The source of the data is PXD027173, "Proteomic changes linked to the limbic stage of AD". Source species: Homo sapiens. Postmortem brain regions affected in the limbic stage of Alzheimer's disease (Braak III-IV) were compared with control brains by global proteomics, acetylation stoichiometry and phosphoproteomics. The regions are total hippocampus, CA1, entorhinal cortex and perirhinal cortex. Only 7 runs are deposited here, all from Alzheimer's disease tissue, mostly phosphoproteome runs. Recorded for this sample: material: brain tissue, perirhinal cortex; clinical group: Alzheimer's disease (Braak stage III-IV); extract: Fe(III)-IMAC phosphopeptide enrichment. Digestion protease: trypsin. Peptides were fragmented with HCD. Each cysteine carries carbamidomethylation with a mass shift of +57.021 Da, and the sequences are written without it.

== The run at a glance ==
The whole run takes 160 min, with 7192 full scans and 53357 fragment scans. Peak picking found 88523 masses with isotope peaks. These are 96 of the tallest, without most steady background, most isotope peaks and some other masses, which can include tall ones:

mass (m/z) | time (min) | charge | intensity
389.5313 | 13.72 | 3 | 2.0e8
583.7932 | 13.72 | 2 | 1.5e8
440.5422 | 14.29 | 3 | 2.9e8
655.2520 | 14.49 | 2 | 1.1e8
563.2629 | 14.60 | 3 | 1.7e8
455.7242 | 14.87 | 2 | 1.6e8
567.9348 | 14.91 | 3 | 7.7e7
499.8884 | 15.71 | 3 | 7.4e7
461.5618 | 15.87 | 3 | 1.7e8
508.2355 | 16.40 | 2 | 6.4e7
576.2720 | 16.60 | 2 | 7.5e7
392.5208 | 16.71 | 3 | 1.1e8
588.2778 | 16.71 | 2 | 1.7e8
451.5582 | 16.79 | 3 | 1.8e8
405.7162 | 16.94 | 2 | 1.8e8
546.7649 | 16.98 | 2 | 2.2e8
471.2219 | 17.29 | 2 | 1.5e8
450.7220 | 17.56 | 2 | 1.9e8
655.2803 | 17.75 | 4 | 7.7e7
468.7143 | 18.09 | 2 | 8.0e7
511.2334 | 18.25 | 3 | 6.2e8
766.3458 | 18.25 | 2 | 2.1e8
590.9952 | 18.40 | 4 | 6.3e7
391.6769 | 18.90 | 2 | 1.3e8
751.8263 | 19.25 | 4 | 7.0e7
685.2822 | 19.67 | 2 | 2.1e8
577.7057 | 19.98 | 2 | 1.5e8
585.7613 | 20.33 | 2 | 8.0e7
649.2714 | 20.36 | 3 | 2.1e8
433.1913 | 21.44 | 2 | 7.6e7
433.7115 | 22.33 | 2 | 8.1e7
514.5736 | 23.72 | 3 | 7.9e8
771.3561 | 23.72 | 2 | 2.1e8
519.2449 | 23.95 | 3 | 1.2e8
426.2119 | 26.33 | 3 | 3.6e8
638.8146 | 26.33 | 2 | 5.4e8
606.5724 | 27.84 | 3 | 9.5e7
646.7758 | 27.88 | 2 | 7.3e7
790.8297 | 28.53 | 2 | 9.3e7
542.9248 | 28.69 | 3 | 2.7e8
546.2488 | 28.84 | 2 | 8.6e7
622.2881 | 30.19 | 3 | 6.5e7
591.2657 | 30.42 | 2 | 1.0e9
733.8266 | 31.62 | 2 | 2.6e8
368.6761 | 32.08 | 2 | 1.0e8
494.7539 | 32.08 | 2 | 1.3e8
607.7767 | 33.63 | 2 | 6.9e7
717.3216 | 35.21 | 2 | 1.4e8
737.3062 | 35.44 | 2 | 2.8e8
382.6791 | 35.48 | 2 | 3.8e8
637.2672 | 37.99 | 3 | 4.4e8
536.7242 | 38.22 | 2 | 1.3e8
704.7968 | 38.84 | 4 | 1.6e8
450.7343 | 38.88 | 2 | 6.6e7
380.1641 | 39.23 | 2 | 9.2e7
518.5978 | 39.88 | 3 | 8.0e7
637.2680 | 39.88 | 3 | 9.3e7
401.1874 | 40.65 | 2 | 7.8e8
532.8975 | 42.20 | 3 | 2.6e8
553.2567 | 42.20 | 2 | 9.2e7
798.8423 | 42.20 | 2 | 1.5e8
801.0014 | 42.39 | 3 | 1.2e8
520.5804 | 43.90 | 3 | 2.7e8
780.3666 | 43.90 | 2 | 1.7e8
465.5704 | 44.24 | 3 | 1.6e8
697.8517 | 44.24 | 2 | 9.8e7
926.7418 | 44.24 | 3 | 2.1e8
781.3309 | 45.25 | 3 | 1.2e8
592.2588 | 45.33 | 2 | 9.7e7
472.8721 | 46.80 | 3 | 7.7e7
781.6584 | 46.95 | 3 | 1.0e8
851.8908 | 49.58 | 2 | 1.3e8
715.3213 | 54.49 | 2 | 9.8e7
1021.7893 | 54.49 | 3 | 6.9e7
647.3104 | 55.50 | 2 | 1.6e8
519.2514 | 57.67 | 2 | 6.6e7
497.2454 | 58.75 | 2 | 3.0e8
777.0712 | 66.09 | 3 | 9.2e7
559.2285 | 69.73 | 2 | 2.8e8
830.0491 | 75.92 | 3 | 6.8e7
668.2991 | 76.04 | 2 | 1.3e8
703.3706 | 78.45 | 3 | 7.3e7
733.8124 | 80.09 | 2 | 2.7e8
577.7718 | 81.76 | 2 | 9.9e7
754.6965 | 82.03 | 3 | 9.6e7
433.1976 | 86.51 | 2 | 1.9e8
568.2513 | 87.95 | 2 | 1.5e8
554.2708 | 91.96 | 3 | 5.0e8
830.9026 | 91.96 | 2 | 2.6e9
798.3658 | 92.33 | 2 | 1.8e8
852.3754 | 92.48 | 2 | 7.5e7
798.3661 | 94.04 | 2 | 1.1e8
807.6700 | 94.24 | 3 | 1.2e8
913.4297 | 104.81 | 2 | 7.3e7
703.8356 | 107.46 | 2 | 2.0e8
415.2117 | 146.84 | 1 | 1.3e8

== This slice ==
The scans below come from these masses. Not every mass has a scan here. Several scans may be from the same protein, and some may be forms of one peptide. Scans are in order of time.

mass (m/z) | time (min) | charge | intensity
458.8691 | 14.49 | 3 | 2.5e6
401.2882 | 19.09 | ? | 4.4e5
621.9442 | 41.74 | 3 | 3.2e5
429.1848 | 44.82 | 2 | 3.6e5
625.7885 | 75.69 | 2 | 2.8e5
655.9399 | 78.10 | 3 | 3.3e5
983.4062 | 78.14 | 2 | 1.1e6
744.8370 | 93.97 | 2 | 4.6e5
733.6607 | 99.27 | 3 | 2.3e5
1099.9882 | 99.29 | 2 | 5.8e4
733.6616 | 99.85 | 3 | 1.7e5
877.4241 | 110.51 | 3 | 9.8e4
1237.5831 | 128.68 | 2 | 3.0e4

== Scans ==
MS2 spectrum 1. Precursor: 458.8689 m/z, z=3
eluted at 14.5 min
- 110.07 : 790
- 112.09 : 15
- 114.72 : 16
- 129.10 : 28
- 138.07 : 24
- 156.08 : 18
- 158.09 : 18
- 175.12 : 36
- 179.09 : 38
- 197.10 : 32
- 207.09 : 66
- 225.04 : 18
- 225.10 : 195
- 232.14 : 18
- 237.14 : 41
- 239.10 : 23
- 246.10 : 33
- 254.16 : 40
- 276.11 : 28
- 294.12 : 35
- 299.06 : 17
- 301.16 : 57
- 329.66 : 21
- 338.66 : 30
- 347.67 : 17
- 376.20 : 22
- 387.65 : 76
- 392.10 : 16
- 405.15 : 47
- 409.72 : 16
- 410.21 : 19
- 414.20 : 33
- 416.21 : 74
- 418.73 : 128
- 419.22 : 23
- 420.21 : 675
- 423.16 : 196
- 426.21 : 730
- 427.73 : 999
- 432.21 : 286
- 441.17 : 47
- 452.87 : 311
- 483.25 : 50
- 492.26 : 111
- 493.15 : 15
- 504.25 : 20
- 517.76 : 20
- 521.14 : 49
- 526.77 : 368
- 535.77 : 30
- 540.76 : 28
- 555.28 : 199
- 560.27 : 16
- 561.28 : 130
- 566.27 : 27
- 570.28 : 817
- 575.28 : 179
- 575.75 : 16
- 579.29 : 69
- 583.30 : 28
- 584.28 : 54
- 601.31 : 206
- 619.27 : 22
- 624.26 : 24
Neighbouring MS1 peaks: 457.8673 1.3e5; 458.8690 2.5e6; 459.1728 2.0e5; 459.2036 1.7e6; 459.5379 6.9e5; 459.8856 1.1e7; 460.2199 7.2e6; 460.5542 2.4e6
Assignments: 175.12 -> y1 +R, 232.14 -> y2 +G, 376.20 -> y4 +GS, 504.25 -> y6 +GA, 601.31 -> y7 +P, 301.16 -> y7^2, 427.73 -> y9^2 +PR, 492.26 -> y10^2 +E, 575.75 -> y11^2 +S[Phospho], 619.27 -> y12^2 +S, 225.10 -> b2 +HS, 392.10 -> b3 +S[Phospho], 521.14 -> b4 +E, 387.65 -> b6^2 +PR, 158.09 -> y1-NH3, 583.30 -> y7-H2O, 584.28 -> y7-NH3, 418.73 -> y9-H2O^2, 419.22 -> y9-NH3^2, 483.25 -> y10-H2O^2, 526.77 -> y11-H3PO4^2, 570.28 -> y12-H3PO4^2, 207.09 -> b2-H2O, 294.12 -> b3-H3PO4, 423.16 -> b4-H3PO4, 338.66 -> b6-H3PO4^2, 197.10 -> a2, 493.15 -> a4, 426.21 -> precursor-H3PO4^3, 452.87 -> precursor-H2O^3, 254.16 -> internal-PR, 110.07 -> H immonium, 112.09 -> R-NH3 immonium
Best match: HSS[Phospho]EPRPGAGSGR
Est. probability: 98%
Could also be: none in contention

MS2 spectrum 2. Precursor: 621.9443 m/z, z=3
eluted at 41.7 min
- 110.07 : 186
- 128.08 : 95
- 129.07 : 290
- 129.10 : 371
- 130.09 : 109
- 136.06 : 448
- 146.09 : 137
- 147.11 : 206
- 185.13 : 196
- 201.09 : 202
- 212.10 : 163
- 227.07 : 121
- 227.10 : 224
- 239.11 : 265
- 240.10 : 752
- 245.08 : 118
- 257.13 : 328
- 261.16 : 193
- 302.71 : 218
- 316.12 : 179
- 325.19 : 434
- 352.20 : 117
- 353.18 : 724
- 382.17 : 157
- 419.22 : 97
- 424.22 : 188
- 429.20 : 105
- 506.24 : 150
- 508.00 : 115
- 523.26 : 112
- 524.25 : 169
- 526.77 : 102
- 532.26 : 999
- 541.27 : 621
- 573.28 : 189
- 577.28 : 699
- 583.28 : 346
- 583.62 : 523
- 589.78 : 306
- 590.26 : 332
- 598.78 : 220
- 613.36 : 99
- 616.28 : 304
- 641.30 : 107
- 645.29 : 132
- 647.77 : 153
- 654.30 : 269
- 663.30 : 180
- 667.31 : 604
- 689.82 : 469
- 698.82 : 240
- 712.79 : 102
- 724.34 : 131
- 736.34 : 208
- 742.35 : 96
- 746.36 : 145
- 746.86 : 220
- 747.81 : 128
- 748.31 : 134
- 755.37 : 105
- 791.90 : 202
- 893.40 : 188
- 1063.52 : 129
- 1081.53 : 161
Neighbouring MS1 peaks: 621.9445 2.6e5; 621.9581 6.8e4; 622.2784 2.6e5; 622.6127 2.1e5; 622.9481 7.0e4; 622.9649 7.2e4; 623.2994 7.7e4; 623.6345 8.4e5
Assignments: 147.11 -> y1 +K, 261.16 -> y2 +N, 590.26 -> y10^2, 647.77 -> y11^2 +D, 747.81 -> y13^2 +AE, 257.13 -> b2 +QQ, 129.10 -> y1-H2O, 130.09 -> y1-NH3, 641.30 -> y6-H3PO4, 742.35 -> y7-H3PO4, 1081.53 -> y10-H3PO4, 541.27 -> y10-H3PO4^2, 598.78 -> y11-H3PO4^2, 663.30 -> y12-H3PO4^2, 698.82 -> y13-H3PO4^2, 755.37 -> y14-H3PO4^2, 239.11 -> b2-H2O, 240.10 -> b2-NH3, 352.20 -> b3-H2O, 353.18 -> b3-NH3, 424.22 -> b4-NH3, 667.31 -> b6-H2O, 893.40 -> b8-H2O, 616.28 -> precursor-NH3^3, 185.13 -> internal-IA, 201.09 -> internal-AE, 227.07 -> internal-ED-H2O, 227.10 -> internal-PE, 245.08 -> internal-ED, 316.12 -> internal-AED, 429.20 -> internal-IAED, 110.07 -> H immonium, 748.31 -> y13^2 isotope
Best match: QQIAEDPELTHSS[Phospho]SNK
Est. probability: 35%
Could also be: QQIAEDPELTHS[Phospho]SSNK 30%; QQIAEDPELTHSSS[Phospho]NK 25%; QQIAEDPELT[Phospho]HSSSNK 10%

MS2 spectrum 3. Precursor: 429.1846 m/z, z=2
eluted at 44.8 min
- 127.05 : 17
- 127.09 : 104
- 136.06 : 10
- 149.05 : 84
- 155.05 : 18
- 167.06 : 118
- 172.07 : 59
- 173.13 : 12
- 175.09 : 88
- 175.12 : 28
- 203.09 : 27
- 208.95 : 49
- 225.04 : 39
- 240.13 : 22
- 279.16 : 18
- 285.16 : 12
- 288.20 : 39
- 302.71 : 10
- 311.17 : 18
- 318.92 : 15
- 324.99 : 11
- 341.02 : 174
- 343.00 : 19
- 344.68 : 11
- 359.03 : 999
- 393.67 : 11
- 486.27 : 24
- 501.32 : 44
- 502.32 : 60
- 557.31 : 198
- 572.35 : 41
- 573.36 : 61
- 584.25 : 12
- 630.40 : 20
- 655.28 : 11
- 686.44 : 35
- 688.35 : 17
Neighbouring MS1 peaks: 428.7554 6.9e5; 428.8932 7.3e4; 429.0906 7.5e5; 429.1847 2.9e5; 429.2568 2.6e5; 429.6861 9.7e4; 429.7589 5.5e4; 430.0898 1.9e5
Assignments: 175.12 -> y1 +R, 288.20 -> y2 +L, 584.25 -> y4 +S[Phospho]E, 655.28 -> y5 +A, 393.67 -> y6^2 +M, 203.09 -> b2 +AM, 486.27 -> y4-H3PO4, 557.31 -> y5-H3PO4, 279.16 -> y5-H3PO4^2, 688.35 -> y6-H3PO4, 344.68 -> y6-H3PO4^2, 175.09 -> a2
Best match: AMAS[Phospho]ELR
Est. probability: 99%
Could also be: none in contention

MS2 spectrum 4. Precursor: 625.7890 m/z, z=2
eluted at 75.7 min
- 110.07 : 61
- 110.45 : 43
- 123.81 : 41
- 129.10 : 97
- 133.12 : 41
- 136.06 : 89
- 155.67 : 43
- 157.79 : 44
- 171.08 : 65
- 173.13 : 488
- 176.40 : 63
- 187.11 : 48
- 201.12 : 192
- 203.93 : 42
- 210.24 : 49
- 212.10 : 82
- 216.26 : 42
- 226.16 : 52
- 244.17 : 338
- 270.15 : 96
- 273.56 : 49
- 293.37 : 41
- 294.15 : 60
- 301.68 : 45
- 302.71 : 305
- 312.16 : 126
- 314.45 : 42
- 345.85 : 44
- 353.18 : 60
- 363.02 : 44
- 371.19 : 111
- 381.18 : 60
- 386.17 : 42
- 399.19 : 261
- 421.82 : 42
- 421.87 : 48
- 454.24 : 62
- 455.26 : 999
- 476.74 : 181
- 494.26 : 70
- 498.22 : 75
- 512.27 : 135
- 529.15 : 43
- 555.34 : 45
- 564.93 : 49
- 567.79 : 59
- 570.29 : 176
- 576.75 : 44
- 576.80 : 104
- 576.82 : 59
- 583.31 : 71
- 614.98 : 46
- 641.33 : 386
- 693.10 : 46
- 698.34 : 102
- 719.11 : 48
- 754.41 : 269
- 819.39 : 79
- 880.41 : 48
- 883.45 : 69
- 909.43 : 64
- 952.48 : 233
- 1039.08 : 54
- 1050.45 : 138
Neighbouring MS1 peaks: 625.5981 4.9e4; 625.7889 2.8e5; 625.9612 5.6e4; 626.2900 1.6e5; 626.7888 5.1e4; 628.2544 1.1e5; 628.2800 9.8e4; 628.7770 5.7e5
Assignments: 244.17 -> y2 +PK, 455.26 -> y4 +PN, 570.29 -> y5 +D, 641.33 -> y6 +A, 754.41 -> y7 +L, 883.45 -> y8 +E, 1050.45 -> y9 +S[Phospho], 201.12 -> b2 +SL, 129.10 -> y1-H2O, 226.16 -> y2-H2O, 952.48 -> y9-H3PO4, 476.74 -> y9-H3PO4^2, 270.15 -> b3-H3PO4, 399.19 -> b4-H3PO4, 512.27 -> b5-H3PO4, 583.31 -> b6-H3PO4, 698.34 -> b7-H3PO4, 909.43 -> b9-H3PO4, 173.13 -> a2, 576.80 -> precursor-H3PO4^2, 212.10 -> internal-PN
Best match: SLS[Phospho]ELADPNPK
Est. probability: 99%
Could also be: none in contention

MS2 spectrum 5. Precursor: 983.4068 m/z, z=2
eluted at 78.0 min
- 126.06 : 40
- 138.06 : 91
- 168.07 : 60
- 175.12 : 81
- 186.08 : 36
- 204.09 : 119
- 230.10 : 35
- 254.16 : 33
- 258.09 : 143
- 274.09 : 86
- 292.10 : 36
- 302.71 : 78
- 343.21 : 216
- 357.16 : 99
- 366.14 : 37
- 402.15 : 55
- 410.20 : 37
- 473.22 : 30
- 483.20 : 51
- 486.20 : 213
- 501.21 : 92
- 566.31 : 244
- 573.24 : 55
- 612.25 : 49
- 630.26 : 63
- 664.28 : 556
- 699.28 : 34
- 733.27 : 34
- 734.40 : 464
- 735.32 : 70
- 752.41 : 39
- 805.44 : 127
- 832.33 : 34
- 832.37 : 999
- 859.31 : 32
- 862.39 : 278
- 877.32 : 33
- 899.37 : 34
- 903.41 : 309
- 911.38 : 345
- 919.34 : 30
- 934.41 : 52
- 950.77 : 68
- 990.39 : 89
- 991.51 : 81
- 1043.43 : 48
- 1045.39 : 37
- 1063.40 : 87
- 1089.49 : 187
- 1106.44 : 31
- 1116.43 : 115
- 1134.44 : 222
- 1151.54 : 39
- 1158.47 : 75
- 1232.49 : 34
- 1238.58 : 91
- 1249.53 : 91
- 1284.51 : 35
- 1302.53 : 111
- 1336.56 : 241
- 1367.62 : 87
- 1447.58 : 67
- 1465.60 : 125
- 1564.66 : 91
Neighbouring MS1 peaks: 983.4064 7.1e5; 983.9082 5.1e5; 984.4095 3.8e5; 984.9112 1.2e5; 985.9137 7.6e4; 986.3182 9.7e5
Assignments: 175.12 -> y1 +R, 343.21 -> y3 +PA, 664.28 -> y6 +PGS[Phospho], 735.32 -> y7 +A, 832.37 -> y8 +P, 903.41 -> y9 +A, 1089.49 -> y10 +W, 1249.53 -> y11 +C, 1336.56 -> y12 +S, 1465.60 -> y13 +E, 1564.66 -> y14 +V, 911.38 -> y16^2 +PC, 402.15 -> b4, 501.21 -> b5 +V, 630.26 -> b6 +E, 877.32 -> b8 +SC, 1063.40 -> b9 +W, 1134.44 -> b10 +A, 1302.53 -> b12 +PA, 566.31 -> y6-H3PO4, 734.40 -> y8-H3PO4, 805.44 -> y9-H3PO4, 991.51 -> y10-H3PO4, 1151.54 -> y11-H3PO4, 1232.49 -> y11-NH3, 1238.58 -> y12-H3PO4, 1367.62 -> y13-H3PO4, 1447.58 -> y13-H2O, 862.39 -> y16-H3PO4^2, 483.20 -> b5-H2O, 612.25 -> b6-H2O, 699.28 -> b7-H2O, 859.31 -> b8-H2O, 1045.39 -> b9-H2O, 1116.43 -> b10-H2O, 1284.51 -> b12-H2O, 473.22 -> a5, 1106.44 -> a10, 934.41 -> precursor-H3PO4^2, 230.10 -> internal-PC-CO, 258.09 -> internal-PC, 357.16 -> internal-PCV, 486.20 -> internal-PCVE, 573.24 -> internal-PCVES, 733.27 -> internal-PCVESC
Best match: GSPCVESCWAPAPGS[Phospho]PAR
Est. probability: 99%
Could also be: none in contention

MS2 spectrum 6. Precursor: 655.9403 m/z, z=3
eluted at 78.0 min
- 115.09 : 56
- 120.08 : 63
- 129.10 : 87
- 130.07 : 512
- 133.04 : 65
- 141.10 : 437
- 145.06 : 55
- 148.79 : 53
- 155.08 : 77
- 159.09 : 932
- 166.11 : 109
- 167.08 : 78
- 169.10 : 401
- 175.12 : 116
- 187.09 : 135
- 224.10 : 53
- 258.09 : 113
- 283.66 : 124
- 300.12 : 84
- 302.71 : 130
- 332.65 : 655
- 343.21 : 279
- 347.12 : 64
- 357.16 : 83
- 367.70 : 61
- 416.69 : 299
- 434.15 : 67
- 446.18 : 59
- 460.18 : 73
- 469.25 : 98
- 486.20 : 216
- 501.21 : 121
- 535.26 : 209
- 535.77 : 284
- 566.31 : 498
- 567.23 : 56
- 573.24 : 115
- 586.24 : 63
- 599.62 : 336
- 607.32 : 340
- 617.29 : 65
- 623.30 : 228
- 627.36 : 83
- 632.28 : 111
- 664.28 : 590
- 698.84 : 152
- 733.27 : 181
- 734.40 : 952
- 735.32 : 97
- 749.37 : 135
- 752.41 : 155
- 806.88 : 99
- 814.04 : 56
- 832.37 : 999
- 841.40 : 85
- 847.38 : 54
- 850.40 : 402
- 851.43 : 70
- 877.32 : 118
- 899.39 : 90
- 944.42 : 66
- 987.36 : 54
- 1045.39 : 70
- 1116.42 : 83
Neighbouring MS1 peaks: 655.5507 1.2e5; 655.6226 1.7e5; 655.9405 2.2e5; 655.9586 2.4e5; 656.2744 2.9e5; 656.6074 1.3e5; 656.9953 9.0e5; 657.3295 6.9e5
Same neutral mass as scan 5, in a different charge state and at about the same time. Shared peaks include scan 5's b5, b8, y1, y3, y6, y7 and y8.
Assignments: 175.12 -> y1 +R, 343.21 -> y3 +PA, 567.23 -> y5 +GS[Phospho], 664.28 -> y6 +P, 332.65 -> y6^2, 735.32 -> y7 +A, 832.37 -> y8 +P, 416.69 -> y8^2, 145.06 -> b2 +GS, 501.21 -> b5 +PCV, 877.32 -> b8 +ESC, 469.25 -> y5-H3PO4, 566.31 -> y6-H3PO4, 283.66 -> y6-H3PO4^2, 734.40 -> y8-H3PO4, 367.70 -> y8-H3PO4^2, 224.10 -> b3-H2O, 1045.39 -> b9-H2O, 1116.42 -> b10-H2O, 141.10 -> internal-AP-CO, 155.08 -> internal-PG, 169.10 -> internal-AP, 258.09 -> internal-PC, 347.12 -> internal-CW, 357.16 -> internal-PCV, 434.15 -> internal-SCW, 486.20 -> internal-PCVE, 573.24 -> internal-PCVES, 733.27 -> internal-PCVESC, 133.04 -> C(cam) immonium, 159.09 -> W immonium
Best match: GSPCVESCWAPAPGS[Phospho]PAR
Est. probability: 99%
Could also be: none in contention

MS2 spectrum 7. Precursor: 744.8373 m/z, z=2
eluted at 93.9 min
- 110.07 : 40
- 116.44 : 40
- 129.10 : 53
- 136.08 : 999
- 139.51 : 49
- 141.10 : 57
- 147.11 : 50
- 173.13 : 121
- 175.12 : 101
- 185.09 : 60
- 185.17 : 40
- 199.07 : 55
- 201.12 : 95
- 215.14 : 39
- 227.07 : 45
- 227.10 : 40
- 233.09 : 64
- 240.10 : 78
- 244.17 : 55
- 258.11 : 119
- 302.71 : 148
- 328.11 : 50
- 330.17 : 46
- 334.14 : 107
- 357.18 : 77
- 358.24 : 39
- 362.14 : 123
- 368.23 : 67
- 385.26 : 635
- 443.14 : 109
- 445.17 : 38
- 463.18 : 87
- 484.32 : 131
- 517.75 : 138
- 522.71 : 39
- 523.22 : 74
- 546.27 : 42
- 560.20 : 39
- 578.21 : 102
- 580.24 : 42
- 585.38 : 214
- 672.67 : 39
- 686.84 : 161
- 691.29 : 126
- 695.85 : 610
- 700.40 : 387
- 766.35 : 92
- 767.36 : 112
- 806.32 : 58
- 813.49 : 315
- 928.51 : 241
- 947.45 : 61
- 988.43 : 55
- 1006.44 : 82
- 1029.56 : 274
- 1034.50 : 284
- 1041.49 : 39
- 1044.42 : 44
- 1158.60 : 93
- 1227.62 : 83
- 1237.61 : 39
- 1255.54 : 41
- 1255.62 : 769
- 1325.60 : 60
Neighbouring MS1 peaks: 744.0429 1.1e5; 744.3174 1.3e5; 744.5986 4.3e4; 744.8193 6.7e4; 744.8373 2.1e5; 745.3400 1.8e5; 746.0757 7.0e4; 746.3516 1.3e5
Assignments: 175.12 -> y1 +R, 385.26 -> y3 +PL, 484.32 -> y4 +V, 585.38 -> y5 +T, 700.40 -> y6 +D, 813.49 -> y7 +L, 928.51 -> y8 +D, 1029.56 -> y9 +T, 1158.60 -> y10 +E, 1325.60 -> y11 +S[Phospho], 368.23 -> y3-NH3, 1227.62 -> y11-H3PO4, 233.09 -> b2-H3PO4, 362.14 -> b3-H3PO4, 463.18 -> b4-H3PO4, 578.21 -> b5-H3PO4, 691.29 -> b6-H3PO4, 806.32 -> b7-H3PO4, 1006.44 -> b9-H3PO4, 695.85 -> precursor-H3PO4^2, 173.13 -> internal-TV-CO, 201.12 -> internal-TV, 330.17 -> internal-TDL, 136.08 -> Y immonium
Best match: YS[Phospho]ETDLDTVPLR
Est. probability: 99%
Could also be: none in contention

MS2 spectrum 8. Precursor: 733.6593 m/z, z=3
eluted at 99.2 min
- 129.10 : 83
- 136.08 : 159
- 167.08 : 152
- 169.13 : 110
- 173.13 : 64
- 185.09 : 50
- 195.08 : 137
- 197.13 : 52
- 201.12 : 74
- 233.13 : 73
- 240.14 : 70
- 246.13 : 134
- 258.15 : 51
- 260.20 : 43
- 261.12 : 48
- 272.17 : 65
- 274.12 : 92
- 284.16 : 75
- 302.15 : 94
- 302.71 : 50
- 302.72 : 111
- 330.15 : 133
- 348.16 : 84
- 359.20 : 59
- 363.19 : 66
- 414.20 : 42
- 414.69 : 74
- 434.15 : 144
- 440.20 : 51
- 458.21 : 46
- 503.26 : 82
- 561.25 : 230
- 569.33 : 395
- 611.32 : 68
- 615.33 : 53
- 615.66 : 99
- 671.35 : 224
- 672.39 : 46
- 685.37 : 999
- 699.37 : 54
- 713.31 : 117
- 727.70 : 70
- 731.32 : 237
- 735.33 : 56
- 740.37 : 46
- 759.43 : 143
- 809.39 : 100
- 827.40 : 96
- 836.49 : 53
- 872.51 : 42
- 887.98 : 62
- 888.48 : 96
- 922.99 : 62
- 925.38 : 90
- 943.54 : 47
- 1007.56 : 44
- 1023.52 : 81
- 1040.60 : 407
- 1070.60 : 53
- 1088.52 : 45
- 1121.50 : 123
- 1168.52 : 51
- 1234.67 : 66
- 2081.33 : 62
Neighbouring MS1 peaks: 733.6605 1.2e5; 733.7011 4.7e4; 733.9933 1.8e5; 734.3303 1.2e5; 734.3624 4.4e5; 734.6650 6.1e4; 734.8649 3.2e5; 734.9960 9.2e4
Assignments: 272.17 -> y2 +PR, 359.20 -> y3 +S, 671.35 -> y6 +PQS, 925.38 -> y8 +SS[Phospho], 1121.50 -> y10 +PV, 561.25 -> y10^2, 274.12 -> b2 +CI, 434.15 -> b3 +C, 731.32 -> b6 +PSL, 740.37 -> y7-H3PO4, 827.40 -> y8-H3PO4, 414.20 -> y8-H3PO4^2, 1023.52 -> y10-H3PO4, 713.31 -> b6-H2O, 246.13 -> a2, 284.16 -> internal-SPV, 330.15 -> internal-PYS-H2O, 348.16 -> internal-PYS, 458.21 -> internal-ICPS, 136.08 -> Y immonium
Best match: CICPSLPYSPVSS[Phospho]PQSSPR
Est. probability: 95%
Could also be: none in contention

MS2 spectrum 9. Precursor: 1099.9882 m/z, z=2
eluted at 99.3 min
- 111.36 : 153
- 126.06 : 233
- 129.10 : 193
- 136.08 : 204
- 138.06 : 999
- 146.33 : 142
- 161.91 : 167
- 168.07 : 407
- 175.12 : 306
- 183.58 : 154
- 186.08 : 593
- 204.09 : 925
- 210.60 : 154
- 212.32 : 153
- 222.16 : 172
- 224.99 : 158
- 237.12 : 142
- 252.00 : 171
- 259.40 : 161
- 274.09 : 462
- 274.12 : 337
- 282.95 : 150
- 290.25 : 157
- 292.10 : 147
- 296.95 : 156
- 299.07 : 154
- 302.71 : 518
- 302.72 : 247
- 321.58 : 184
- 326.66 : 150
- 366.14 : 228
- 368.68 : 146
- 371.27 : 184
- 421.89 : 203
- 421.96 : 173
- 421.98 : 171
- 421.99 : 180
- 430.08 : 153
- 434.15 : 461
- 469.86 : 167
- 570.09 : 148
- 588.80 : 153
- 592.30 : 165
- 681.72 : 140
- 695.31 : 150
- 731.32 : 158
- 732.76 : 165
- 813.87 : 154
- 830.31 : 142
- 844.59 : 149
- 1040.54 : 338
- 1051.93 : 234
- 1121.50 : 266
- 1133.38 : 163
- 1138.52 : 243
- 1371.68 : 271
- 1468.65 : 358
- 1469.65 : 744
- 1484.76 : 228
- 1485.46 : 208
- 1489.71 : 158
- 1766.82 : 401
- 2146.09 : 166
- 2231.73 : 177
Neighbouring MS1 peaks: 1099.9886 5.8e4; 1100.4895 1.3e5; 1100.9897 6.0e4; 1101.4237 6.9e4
Assignments: 175.12 -> y1 +R, 1121.50 -> y10, 1468.65 -> y13 +PYS, 274.12 -> b2 +CI, 434.15 -> b3 +C, 731.32 -> b6 +PSL, 136.08 -> Y immonium
Best match: CICPSLPYSPVSSPQSS[Phospho]PR
Est. probability: 35%
Could also be: CICPSLPYSPVSS[Phospho]PQSSPR 35%; CICPSLPYSPVSSPQS[Phospho]SPR 10%; CICPSLPYSPVS[Phospho]SPQSSPR 5%

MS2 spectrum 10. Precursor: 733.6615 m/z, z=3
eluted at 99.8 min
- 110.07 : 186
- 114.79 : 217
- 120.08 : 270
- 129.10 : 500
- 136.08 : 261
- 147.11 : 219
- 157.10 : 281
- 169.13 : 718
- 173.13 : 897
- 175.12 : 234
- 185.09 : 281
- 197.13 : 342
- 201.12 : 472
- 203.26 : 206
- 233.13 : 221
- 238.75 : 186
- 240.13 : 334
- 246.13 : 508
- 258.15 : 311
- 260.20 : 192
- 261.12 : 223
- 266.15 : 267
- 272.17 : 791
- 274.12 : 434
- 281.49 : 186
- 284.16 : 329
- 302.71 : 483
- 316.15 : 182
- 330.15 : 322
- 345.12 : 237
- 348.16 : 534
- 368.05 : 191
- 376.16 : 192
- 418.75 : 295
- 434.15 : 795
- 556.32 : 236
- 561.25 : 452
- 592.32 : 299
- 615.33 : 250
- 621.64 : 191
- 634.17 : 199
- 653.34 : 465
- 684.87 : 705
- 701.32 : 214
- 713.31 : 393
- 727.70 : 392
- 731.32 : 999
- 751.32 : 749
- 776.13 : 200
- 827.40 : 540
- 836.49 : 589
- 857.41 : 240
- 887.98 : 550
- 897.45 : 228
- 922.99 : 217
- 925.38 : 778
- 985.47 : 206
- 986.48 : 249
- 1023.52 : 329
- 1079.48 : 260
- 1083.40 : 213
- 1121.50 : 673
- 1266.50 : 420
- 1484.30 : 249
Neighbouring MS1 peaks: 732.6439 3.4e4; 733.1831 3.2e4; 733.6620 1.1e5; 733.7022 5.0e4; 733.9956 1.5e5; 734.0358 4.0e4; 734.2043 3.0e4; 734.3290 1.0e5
Same precursor as scan 8. A modification may sit on another residue here, which would move the fragments between the two sites. Recurring here: that scan's b2, b3, b6, y2, y8, y10 and y10^2.
Assignments: 175.12 -> y1 +R, 272.17 -> y2 +P, 751.32 -> y6, 376.16 -> y6^2, 925.38 -> y8 +SS, 1121.50 -> y10 +PV, 561.25 -> y10^2, 274.12 -> b2 +CI, 434.15 -> b3 +C, 731.32 -> b6 +PSL, 653.34 -> y6-H3PO4, 827.40 -> y8-H3PO4, 1023.52 -> y10-H3PO4, 713.31 -> b6-H2O, 246.13 -> a2, 266.15 -> internal-SPV-H2O, 284.16 -> internal-SPV, 330.15 -> internal-PYS-H2O, 345.12 -> internal-CPS, 348.16 -> internal-PYS, 136.08 -> Y immonium
Best match: CICPSLPYSPVSSPQSS[Phospho]PR
Est. probability: 75%
Could also be: CICPSLPYSPVSSPQS[Phospho]SPR 15%

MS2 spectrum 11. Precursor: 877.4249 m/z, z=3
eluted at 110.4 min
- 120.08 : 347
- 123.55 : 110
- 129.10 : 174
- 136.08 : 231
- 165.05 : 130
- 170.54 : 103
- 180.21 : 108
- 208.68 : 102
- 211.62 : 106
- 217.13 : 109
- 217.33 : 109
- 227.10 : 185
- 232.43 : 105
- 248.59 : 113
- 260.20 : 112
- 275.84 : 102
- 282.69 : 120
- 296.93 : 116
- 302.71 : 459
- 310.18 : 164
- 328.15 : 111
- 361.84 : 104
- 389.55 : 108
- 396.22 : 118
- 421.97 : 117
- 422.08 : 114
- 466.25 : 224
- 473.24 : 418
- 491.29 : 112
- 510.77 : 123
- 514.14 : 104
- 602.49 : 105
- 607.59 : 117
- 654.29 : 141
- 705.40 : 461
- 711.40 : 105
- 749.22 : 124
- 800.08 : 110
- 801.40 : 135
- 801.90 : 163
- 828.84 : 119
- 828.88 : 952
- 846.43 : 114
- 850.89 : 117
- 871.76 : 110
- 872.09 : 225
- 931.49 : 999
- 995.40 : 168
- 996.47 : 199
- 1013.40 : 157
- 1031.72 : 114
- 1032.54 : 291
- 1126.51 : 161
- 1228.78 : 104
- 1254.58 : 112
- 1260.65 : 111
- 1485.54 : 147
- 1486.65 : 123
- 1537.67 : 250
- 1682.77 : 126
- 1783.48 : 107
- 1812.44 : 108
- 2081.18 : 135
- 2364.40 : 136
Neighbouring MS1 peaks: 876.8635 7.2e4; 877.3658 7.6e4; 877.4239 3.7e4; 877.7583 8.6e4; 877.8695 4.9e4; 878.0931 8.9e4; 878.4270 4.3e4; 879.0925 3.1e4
Assignments: 310.18 -> y2 +YK, 705.40 -> y7, 931.49 -> y9 +PE, 466.25 -> y9^2, 1032.54 -> y10 +T, 1260.65 -> y12 +DL, 1013.40 -> b11, 129.10 -> y1-H2O, 995.40 -> b11-H2O, 801.40 -> b17-H3PO4^2, 871.76 -> precursor-NH3^3, 328.15 -> internal-TPE, 396.22 -> internal-PGAAV, 473.24 -> internal-PFLD, 120.08 -> F immonium, 136.08 -> Y immonium, 801.90 -> b17-H3PO4^2 isotope, 872.09 -> precursor-NH3^3 isotope
Best match: RISGGSGSGSS[Phospho]PFLDLTPEPGAAVYK
Est. probability: 15%
Could also be: RISGGSGS[Phospho]GSSPFLDLTPEPGAAVYK 15%; RISGGS[Phospho]GSGSSPFLDLTPEPGAAVYK 15%; RIS[Phospho]GGSGSGSSPFLDLTPEPGAAVYK 10%

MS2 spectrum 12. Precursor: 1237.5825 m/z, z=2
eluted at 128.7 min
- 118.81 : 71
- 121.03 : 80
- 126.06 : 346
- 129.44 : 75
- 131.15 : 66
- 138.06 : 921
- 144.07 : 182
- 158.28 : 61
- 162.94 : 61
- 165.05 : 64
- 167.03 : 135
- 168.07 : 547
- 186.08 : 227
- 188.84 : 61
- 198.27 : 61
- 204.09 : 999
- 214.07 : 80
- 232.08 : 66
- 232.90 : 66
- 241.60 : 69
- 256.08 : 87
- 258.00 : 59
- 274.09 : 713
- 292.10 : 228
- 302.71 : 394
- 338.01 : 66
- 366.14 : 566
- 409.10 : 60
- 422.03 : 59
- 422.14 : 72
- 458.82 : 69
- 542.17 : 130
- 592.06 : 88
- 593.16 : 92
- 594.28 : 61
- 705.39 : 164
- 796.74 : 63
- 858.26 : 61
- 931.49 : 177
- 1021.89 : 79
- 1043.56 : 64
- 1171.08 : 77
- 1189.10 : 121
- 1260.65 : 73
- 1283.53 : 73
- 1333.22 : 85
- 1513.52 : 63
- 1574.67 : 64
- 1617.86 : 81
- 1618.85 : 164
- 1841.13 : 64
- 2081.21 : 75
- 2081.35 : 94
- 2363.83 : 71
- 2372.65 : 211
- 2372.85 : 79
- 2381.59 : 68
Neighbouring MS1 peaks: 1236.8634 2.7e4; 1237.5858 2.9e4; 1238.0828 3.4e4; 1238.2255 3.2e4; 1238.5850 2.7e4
Assignments: 705.39 -> y7, 931.49 -> y9 +PE, 1260.65 -> y12 +DLT, 1617.86 -> y15 +PFL
Best match: ISGGSGSGSS[Phospho]PFLDLTPEPGAAVYK
Est. probability: 30%
Could also be: ISGGSGSGS[Phospho]SPFLDLTPEPGAAVYK 10%; ISGGS[Phospho]GSGSSPFLDLTPEPGAAVYK 5%; ISGGSGS[Phospho]GSSPFLDLTPEPGAAVYK 5%

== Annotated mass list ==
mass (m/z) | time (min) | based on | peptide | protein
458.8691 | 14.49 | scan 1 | HSS[Phospho]EPRPGAGSGR | PSD
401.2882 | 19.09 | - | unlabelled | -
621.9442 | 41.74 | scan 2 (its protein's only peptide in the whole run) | QQIAEDPELTHSS[Phospho]SNK (site uncertain) | RAB23 (rests on one peptide)
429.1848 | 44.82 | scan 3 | AMAS[Phospho]ELR | PSD
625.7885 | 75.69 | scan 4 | SLS[Phospho]ELADPNPK | PSD
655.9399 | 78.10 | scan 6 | GSPCVESCWAPAPGS[Phospho]PAR | CAMKK2
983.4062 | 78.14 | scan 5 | GSPCVESCWAPAPGS[Phospho]PAR | CAMKK2
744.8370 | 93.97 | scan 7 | YS[Phospho]ETDLDTVPLR | PSD
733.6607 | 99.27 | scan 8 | CICPSLPYSPVSS[Phospho]PQSSPR | CAMKK2
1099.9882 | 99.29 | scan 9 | CICPSLPYSPVSSPQSS[Phospho]PR (site uncertain) | CAMKK2
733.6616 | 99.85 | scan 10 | CICPSLPYSPVSSPQSS[Phospho]PR (site uncertain) | CAMKK2
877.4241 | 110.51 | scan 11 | RISGGSGSGSS[Phospho]PFLDLTPEPGAAVYK (only a guess) | PSD, if the peptide is right
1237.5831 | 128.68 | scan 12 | ISGGSGSGSS[Phospho]PFLDLTPEPGAAVYK (only a guess) | PSD, if the peptide is right

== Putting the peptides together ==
- Scans 1, 3, 4 and 7: 4 peptides of PH and SEC7 domain-containing protein 1 (PSD, A5PKW4). These scans cover residues 283-294, 720-730, 913-919 and 1009-1021 of its 1024 residues. Scans 11 and 12 may belong here too.
- Scans 5, 6, 8, 9 and 10: 2 peptides of Calcium/calmodulin-dependent protein kinase kinase 2 (CAMKK2, Q96RR4). These scans cover residues 121-139 and 558-575 of its 588 residues.